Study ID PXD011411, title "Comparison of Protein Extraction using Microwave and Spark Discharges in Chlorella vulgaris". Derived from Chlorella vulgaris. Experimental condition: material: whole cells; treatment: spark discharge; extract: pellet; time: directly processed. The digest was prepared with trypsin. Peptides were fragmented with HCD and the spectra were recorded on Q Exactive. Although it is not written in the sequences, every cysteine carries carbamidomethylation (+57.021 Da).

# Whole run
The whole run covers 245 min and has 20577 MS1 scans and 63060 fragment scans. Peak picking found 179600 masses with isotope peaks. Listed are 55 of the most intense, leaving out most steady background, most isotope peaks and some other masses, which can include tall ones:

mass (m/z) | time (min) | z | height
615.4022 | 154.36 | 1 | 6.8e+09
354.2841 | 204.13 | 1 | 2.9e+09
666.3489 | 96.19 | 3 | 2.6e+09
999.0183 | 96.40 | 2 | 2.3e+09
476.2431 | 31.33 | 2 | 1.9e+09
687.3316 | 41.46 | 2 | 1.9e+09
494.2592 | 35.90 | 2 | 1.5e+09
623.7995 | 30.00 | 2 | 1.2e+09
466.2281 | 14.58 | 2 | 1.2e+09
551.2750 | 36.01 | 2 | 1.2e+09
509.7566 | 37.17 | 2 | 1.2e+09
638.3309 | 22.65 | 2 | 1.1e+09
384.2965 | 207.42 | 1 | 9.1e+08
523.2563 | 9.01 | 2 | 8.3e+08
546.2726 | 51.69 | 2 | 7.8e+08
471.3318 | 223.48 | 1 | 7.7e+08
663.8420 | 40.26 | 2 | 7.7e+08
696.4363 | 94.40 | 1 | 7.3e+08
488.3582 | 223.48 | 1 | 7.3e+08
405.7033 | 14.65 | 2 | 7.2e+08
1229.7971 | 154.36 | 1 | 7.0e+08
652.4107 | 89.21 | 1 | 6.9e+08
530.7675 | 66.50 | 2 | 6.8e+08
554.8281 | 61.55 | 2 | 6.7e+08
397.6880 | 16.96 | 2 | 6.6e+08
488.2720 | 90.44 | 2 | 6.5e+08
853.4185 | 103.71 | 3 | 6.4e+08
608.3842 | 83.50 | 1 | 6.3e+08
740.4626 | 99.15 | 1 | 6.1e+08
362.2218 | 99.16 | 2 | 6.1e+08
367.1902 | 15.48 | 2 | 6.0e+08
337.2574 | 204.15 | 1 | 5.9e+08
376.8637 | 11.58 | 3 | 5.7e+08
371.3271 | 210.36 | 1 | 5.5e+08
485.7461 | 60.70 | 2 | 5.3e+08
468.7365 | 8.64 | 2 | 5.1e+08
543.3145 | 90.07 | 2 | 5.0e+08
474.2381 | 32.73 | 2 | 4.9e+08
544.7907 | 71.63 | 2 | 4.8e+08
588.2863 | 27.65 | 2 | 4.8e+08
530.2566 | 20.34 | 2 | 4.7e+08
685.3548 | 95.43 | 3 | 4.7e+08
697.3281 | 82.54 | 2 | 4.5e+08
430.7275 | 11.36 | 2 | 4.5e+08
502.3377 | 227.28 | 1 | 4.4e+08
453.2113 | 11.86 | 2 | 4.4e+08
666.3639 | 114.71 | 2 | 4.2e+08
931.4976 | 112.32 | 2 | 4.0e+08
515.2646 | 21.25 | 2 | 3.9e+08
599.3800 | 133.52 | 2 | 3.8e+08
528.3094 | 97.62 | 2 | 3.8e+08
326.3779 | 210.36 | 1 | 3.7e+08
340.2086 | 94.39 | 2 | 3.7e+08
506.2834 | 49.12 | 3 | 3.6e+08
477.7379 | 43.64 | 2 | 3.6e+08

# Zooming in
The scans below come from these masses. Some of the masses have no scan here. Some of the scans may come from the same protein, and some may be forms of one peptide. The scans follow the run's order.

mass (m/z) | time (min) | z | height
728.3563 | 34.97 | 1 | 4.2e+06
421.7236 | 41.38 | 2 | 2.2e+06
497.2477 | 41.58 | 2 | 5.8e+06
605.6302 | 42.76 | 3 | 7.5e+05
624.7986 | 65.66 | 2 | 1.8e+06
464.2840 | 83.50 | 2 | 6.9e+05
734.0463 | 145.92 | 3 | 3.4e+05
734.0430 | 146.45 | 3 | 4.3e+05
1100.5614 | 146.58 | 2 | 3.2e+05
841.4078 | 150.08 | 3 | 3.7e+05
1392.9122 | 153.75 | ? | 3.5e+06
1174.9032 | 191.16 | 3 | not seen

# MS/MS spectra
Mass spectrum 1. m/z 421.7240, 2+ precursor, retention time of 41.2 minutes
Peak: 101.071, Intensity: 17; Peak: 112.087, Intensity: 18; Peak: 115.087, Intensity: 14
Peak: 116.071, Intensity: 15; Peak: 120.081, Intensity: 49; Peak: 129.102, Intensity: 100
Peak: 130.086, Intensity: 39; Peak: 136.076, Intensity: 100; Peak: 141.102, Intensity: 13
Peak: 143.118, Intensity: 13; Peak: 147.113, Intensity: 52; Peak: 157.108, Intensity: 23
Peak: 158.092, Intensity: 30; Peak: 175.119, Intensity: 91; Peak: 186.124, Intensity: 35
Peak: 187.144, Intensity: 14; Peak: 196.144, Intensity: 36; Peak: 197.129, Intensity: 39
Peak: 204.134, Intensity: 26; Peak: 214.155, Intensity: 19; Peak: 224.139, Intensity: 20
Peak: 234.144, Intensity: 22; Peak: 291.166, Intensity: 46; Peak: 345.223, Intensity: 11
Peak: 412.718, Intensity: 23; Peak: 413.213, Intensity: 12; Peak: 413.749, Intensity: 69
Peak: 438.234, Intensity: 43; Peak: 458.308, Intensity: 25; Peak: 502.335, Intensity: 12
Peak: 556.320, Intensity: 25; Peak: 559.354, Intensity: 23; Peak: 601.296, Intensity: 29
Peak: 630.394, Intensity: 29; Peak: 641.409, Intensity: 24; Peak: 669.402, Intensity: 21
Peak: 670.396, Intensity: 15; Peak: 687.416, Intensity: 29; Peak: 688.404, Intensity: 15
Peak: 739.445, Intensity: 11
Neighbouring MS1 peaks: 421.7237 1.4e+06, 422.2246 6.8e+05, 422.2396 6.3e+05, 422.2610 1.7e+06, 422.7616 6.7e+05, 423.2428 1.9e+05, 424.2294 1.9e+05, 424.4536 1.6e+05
Ions assigned:
147.113 y1+
234.144 y2+
291.166 y3+
438.234 y4+
601.296 y5+
129.102 y1-H2O+
130.086 y1-NH3+
224.139 b2-H2O+
101.071 a1+
214.155 a2+
412.718 prec-H2O++
413.213 prec-NH3++
120.081 Imm-F
136.076 Imm-Y
Top hit: QLYFGSK
Probability: 99%
Source protein: NADH dehydrogenase [ubiquinone] iron-sulfur protein 4, mitochondrial (D9Q98_002728, A0A9D4YZK4)
Probable second peptide in the scan: RQLGTLR (2+, m/z 422.26): y1+ 175.119, b5+ 556.320, y5+ 559.354, b6+ 669.402, y6+ 687.416

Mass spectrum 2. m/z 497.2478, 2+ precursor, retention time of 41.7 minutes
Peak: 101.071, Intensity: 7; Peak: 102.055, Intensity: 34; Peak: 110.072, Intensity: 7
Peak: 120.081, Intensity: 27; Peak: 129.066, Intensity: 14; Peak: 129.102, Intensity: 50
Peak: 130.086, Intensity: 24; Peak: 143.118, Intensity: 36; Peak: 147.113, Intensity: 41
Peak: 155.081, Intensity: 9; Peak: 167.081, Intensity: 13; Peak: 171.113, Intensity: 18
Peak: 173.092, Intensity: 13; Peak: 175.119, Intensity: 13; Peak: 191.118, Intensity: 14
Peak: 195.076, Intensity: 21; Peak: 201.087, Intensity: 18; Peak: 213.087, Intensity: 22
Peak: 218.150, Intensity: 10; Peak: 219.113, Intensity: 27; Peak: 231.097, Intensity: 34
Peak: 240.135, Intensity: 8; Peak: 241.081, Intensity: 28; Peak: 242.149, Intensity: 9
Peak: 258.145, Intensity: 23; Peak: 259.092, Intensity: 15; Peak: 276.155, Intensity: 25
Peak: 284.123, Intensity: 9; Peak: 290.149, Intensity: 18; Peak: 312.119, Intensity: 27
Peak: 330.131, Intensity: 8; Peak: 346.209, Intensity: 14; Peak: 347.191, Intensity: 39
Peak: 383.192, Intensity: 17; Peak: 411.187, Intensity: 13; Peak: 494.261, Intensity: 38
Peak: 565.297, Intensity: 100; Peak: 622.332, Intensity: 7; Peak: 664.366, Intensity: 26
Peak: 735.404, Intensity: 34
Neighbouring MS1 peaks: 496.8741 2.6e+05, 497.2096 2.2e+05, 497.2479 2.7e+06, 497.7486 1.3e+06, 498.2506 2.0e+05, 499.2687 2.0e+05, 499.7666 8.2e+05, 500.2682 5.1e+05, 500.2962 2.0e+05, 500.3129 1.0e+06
Ions assigned:
147.113 y1+
276.155 y2+
347.191 y3+
494.261 y4+
565.297 y5+
664.366 y6+
735.404 y7+
259.092 b2+
330.131 b3+
129.102 y1-H2O+
130.086 y1-NH3+
258.145 y2-H2O+
241.081 b2-H2O+
312.119 b3-H2O+
411.187 b4-H2O+
102.055 a1+
231.097 a2+
143.118 internal-AV-CO
171.113 internal-AV
173.092 internal-EA-CO
191.118 internal-AF-CO
201.087 internal-EA
219.113 internal-AF
242.149 internal-AVA
290.149 internal-AFA
120.081 Imm-F
Top hit: EEAVAFAEK
Probability: 99%
Source protein: NADH dehydrogenase [ubiquinone] iron-sulfur protein 4, mitochondrial (D9Q98_002728, A0A9D4YZK4)

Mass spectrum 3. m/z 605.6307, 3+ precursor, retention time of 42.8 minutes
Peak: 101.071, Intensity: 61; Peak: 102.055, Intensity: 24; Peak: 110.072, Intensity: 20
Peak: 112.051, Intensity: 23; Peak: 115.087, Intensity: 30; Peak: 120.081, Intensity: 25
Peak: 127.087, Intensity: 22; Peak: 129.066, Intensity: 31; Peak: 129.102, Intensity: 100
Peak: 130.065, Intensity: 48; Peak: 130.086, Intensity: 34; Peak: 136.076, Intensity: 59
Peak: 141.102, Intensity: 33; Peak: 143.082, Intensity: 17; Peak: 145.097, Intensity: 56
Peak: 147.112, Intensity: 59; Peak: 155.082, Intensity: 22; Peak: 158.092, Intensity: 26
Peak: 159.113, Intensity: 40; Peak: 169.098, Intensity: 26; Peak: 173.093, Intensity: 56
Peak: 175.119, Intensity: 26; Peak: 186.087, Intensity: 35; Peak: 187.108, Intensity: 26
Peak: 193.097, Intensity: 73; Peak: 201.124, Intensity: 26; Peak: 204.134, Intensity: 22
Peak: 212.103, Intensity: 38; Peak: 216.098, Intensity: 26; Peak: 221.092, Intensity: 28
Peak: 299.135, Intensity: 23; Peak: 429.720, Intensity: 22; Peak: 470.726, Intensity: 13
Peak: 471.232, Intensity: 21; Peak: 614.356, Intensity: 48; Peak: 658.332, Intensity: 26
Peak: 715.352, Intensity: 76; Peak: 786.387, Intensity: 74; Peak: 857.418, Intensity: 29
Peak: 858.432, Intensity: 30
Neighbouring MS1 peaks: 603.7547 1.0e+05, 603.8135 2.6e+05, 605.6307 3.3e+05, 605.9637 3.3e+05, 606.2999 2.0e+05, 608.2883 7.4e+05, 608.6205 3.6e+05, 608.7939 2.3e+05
Ions assigned:
147.112 y1+
658.332 y6+
715.352 y7+
786.387 y8+
173.093 b2+
857.418 b9+
129.102 y1-H2O+
130.086 y1-NH3+
471.232 y10-NH3++
155.082 b2-H2O+
212.103 b3-H2O+
145.097 a2+
186.087 internal-AGG
101.071 Imm-Q
Top hit: TAGQQGVSQTAAGGGPNWK
Probability: 90%
Source protein: NADH dehydrogenase [ubiquinone] iron-sulfur protein 4, mitochondrial (D9Q98_002728, A0A9D4YZK4)

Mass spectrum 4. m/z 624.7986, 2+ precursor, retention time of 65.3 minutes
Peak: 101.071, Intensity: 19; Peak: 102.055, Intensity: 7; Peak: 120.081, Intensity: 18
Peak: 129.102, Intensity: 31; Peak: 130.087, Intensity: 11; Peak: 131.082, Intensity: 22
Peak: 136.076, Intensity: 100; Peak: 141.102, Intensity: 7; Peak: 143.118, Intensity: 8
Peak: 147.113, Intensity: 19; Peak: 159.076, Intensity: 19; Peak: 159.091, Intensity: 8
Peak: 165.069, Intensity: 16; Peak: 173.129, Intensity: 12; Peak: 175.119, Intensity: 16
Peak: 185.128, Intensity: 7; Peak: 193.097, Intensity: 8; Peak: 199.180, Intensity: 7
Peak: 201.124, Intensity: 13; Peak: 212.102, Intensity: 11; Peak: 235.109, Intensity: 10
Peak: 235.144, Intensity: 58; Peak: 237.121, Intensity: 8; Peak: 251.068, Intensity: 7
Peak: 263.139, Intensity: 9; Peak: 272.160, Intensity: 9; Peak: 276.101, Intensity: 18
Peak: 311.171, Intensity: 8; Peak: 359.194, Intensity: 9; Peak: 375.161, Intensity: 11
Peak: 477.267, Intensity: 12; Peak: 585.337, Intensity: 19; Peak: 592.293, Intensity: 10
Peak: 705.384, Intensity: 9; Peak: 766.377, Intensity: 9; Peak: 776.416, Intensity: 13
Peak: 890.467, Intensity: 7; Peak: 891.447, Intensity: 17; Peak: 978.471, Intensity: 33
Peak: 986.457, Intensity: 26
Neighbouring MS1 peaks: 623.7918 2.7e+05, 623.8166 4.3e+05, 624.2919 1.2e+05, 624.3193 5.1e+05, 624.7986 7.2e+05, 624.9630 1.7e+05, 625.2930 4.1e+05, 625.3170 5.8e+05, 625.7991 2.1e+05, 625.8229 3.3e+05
Ions assigned:
147.113 y1+
766.377 y7+
986.457 y9+
263.139 b2+
129.102 y1-H2O+
130.087 y1-NH3+
235.144 a2+
120.081 Imm-F
136.076 Imm-Y
Top hit: YVGYGDNFSVK
Probability: 90%
Source protein: NADH dehydrogenase [ubiquinone] iron-sulfur protein 4, mitochondrial (D9Q98_002728, A0A9D4YZK4)

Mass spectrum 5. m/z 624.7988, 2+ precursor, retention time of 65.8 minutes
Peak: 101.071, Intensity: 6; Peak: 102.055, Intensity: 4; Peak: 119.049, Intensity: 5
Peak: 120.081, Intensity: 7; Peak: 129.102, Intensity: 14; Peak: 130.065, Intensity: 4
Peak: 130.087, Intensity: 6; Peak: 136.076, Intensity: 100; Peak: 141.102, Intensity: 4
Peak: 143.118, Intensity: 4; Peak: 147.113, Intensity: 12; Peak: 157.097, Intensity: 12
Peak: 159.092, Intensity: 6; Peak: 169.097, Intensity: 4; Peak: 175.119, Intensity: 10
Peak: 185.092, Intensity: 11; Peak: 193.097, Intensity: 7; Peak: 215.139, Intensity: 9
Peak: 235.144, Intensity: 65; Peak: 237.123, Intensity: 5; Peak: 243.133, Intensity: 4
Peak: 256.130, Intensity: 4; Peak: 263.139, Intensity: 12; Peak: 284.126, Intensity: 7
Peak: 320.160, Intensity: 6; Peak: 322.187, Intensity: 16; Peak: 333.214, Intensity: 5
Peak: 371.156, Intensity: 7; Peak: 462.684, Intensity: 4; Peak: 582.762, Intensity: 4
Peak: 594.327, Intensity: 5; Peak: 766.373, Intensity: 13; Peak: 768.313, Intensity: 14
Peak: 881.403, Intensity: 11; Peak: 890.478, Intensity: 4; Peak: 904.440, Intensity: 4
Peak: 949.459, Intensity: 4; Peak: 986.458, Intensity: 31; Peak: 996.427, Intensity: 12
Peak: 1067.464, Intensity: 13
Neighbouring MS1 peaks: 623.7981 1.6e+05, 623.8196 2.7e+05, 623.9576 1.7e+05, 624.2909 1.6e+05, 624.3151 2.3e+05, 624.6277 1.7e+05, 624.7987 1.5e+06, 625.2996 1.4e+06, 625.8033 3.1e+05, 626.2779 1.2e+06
Same precursor as scan 4. Recurring here: that scan's b2+, y1+, y7+ and y9+.
Ions assigned:
147.113 y1+
333.214 y3+
594.327 y5+
766.373 y7+
986.458 y9+
263.139 b2+
320.160 b3+
129.102 y1-H2O+
130.087 y1-NH3+
235.144 a2+
157.097 internal-VG
120.081 Imm-F
136.076 Imm-Y
Top hit: YVGYGDNFSVK
Probability: 99%
Source protein: NADH dehydrogenase [ubiquinone] iron-sulfur protein 4, mitochondrial (D9Q98_002728, A0A9D4YZK4)

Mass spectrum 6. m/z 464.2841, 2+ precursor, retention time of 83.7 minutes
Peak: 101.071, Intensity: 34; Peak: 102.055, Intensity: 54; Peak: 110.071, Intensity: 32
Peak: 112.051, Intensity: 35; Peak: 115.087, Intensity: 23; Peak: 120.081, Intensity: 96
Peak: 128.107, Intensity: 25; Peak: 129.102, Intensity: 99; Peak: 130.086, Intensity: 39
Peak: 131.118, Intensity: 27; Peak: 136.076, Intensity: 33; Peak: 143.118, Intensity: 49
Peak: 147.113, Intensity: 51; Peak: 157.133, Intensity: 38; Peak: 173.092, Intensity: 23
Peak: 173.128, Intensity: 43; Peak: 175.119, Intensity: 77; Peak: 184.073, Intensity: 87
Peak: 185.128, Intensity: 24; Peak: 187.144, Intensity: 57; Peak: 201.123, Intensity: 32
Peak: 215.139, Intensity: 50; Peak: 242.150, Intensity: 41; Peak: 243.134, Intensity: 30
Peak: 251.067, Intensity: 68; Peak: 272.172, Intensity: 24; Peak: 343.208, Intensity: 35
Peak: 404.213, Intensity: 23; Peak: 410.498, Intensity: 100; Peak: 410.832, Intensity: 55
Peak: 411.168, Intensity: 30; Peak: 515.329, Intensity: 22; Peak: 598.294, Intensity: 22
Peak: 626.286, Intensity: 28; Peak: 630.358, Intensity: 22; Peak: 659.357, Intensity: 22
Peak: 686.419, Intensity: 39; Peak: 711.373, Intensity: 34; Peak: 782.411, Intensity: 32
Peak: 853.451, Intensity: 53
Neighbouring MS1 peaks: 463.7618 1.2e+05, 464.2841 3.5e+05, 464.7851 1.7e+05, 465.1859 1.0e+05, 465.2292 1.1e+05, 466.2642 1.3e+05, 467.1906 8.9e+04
Ions assigned:
147.113 y1+
630.358 y6+
185.128 b2+
129.102 y1-H2O+
130.086 y1-NH3+
157.133 a2+
Top hit: ALLNANAIK
Probability: 35%
Lower-ranked matches: LQLDALVR (25%)

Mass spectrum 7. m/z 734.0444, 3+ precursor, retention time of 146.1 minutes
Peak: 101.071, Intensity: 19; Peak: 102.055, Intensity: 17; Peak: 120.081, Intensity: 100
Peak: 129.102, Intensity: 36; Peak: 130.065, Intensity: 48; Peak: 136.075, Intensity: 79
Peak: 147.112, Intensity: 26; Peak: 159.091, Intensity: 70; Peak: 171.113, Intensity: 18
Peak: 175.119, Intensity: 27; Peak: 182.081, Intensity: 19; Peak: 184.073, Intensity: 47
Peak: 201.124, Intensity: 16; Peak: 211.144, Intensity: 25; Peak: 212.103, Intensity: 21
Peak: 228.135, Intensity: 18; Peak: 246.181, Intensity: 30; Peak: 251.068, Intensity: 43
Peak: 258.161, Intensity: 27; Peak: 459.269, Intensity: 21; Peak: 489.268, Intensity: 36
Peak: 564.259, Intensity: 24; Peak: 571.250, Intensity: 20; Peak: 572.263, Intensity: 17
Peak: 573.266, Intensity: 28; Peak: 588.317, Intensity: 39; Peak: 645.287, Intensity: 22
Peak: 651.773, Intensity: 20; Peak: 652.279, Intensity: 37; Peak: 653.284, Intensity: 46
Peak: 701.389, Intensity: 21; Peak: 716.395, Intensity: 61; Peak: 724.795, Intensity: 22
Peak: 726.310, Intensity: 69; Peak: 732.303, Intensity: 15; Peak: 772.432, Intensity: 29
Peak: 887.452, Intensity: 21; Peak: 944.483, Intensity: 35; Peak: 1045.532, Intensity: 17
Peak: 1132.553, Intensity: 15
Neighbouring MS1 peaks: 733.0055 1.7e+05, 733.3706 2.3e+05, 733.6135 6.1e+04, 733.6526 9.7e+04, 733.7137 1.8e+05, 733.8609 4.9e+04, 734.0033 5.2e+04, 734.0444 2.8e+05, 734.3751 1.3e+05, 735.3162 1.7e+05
Ions assigned:
175.119 y1+
459.269 y4+
588.317 y5+
701.389 y6+
772.432 y7+
887.452 y8+
944.483 y9+
1045.532 y10+
1132.553 y11+
258.161 a2+
102.055 Imm-E
159.091 Imm-W
Top hit: WVNPLIGWTSTGDALENVAR as its M+1 isotope
Probability: 90%
Source protein: NADH dehydrogenase [ubiquinone] iron-sulfur protein 4, mitochondrial (D9Q98_002728, A0A9D4YZK4)

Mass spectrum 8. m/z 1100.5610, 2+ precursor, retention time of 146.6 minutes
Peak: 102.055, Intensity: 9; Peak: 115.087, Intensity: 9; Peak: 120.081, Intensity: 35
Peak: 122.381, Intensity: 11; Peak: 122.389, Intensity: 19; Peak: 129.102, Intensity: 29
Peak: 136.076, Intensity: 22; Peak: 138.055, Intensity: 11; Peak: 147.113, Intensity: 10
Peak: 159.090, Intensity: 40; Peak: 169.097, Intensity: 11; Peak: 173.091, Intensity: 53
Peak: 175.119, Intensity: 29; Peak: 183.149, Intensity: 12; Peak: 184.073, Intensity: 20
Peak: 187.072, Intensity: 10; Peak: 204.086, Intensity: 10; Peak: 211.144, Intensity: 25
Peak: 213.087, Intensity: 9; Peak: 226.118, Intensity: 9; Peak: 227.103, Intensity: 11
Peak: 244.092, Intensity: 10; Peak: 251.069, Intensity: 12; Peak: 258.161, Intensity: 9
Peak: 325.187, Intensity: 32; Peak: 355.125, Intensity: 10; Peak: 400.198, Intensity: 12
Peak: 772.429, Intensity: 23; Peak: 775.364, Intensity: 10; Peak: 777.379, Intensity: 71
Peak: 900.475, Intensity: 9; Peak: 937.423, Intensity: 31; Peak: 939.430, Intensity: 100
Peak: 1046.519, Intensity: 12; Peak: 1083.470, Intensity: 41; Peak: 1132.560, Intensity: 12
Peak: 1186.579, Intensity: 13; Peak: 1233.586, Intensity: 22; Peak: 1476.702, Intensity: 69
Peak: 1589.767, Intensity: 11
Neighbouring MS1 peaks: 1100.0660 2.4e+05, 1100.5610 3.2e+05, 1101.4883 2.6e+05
Ions assigned:
175.119 y1+
772.429 y7+
1132.560 y11+
1233.586 y12+
1476.702 y14+
1589.767 y15+
900.475 y17++
400.198 b3+
258.161 a2+
244.092 internal-GDA
325.187 internal-NPL
102.055 Imm-E
159.090 Imm-W
Top hit: WVNPLIGWTSTGDALENVAR as its M+1 isotope
Probability: 90%
Source protein: NADH dehydrogenase [ubiquinone] iron-sulfur protein 4, mitochondrial (D9Q98_002728, A0A9D4YZK4)

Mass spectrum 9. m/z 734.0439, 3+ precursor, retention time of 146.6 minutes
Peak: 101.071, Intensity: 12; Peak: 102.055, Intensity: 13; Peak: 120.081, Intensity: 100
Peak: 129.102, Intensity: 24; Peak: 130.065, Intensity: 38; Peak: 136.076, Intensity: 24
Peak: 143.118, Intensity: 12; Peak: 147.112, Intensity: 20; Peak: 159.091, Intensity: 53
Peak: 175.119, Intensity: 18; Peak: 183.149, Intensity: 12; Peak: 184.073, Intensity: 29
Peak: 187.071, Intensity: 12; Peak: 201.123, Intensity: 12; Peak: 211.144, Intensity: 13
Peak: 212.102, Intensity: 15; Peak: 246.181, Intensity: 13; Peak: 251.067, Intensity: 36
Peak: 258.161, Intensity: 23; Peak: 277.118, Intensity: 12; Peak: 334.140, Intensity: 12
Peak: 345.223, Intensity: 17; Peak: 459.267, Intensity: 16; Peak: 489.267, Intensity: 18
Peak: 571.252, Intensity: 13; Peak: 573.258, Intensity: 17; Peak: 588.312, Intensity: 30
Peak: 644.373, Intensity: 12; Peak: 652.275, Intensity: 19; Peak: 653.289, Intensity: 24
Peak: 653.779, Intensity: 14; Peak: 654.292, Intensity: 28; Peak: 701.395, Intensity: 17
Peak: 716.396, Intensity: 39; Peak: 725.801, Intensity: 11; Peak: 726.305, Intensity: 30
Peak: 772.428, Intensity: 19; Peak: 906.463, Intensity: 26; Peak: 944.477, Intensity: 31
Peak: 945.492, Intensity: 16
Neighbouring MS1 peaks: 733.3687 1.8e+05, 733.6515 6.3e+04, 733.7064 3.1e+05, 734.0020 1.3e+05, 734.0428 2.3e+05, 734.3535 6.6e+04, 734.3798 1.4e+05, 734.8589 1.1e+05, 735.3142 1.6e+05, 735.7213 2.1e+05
Ions assigned:
175.119 y1+
345.223 y3+
459.267 y4+
588.312 y5+
701.395 y6+
772.428 y7+
944.477 y9+
258.161 a2+
102.055 Imm-E
159.091 Imm-W
Top hit: WVNPLIGWTSTGDALENVAR as its M+1 isotope
Probability: 85%
Source protein: NADH dehydrogenase [ubiquinone] iron-sulfur protein 4, mitochondrial (D9Q98_002728, A0A9D4YZK4)

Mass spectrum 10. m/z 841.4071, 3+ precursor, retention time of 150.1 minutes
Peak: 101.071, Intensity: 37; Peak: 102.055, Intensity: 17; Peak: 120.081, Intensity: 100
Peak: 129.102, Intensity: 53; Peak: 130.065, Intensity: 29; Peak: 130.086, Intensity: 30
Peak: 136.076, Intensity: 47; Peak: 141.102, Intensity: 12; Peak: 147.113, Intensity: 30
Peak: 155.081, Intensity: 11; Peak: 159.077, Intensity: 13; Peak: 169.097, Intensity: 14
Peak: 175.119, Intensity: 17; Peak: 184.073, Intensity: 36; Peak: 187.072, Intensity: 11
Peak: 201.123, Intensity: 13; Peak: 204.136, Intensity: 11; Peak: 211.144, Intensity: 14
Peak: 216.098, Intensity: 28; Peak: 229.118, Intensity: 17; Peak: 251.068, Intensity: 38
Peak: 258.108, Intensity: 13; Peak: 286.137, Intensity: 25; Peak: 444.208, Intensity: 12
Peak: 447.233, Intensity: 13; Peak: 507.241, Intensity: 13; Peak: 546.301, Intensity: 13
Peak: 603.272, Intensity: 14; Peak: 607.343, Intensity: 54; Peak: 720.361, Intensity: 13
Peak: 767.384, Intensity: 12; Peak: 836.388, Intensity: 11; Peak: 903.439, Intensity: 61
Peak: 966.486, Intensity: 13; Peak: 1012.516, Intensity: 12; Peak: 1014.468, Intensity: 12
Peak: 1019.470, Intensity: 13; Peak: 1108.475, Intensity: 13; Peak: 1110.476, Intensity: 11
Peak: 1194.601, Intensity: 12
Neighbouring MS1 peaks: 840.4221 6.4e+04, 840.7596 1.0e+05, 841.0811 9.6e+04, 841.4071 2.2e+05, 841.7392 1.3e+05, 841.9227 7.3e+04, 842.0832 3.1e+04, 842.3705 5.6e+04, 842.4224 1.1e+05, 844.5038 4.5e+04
Ions assigned:
147.113 y1+
447.233 y3+
546.301 y4+
1019.470 y9+
159.077 b2+
216.098 b3+
444.208 b5+
1108.475 b11+
129.102 y1-H2O+
130.086 y1-NH3+
258.108 internal-DAA
286.137 internal-GVE
102.055 Imm-E
120.081 Imm-F
Top hit: SAGVEFLDSSDPLALDAASEVWNK as its M+1 isotope
Probability: 90%
Source protein: FAD-binding PCMH-type domain-containing protein (D9Q98_009597, A0A9D4YSZ7)

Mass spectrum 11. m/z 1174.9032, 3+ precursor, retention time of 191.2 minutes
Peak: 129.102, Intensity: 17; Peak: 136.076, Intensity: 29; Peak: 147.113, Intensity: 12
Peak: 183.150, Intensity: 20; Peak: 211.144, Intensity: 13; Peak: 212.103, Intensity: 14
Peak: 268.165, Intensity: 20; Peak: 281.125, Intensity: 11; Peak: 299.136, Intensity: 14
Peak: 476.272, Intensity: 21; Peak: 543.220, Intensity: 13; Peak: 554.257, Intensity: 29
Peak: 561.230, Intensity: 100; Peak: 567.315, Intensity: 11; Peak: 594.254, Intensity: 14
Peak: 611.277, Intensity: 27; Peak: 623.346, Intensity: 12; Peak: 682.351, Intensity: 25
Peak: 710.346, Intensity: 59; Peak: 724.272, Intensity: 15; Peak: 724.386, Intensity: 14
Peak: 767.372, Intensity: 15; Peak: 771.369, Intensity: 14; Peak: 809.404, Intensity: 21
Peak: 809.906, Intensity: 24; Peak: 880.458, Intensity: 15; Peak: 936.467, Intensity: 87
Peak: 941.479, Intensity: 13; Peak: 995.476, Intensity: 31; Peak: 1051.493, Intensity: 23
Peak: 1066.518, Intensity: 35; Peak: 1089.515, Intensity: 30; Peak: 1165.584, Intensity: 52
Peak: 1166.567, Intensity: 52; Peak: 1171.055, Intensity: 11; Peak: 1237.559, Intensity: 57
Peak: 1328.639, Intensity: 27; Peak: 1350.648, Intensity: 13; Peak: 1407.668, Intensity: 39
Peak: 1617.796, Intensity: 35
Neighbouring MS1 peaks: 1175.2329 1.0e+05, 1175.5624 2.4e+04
Ions assigned: no ion series assigned
Top hit: no reliable match

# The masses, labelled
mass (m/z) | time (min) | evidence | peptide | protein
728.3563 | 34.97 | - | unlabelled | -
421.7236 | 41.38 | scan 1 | QLYFGSK | NADH dehydrogenase [ubiquinone] iron-sulfur protein 4, mitochondrial (A0A9D4YZK4)
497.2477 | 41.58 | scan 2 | EEAVAFAEK | NADH dehydrogenase [ubiquinone] iron-sulfur protein 4, mitochondrial (A0A9D4YZK4)
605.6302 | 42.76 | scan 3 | TAGQQGVSQTAAGGGPNWK | NADH dehydrogenase [ubiquinone] iron-sulfur protein 4, mitochondrial (A0A9D4YZK4)
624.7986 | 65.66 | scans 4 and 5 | YVGYGDNFSVK | NADH dehydrogenase [ubiquinone] iron-sulfur protein 4, mitochondrial (A0A9D4YZK4)
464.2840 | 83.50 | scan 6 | ALLNANAIK (only a guess) | -
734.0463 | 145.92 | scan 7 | WVNPLIGWTSTGDALENVAR as its M+1 isotope | NADH dehydrogenase [ubiquinone] iron-sulfur protein 4, mitochondrial (A0A9D4YZK4)
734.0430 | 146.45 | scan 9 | WVNPLIGWTSTGDALENVAR as its M+1 isotope | NADH dehydrogenase [ubiquinone] iron-sulfur protein 4, mitochondrial (A0A9D4YZK4)
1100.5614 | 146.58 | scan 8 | WVNPLIGWTSTGDALENVAR as its M+1 isotope | NADH dehydrogenase [ubiquinone] iron-sulfur protein 4, mitochondrial (A0A9D4YZK4)
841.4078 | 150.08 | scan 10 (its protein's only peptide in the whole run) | SAGVEFLDSSDPLALDAASEVWNK as its M+1 isotope | FAD-binding PCMH-type domain-containing protein (A0A9D4YSZ7) (rests on one peptide)
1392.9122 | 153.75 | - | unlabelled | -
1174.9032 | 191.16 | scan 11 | unlabelled | -

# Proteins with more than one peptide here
- Scans 1, 2, 3, 4, 5, 7, 8 and 9: 5 peptides of NADH dehydrogenase [ubiquinone] iron-sulfur protein 4, mitochondrial (D9Q98_002728, A0A9D4YZK4). These scans cover residues 46-64, 73-108 and 129-139 of its 158 residues.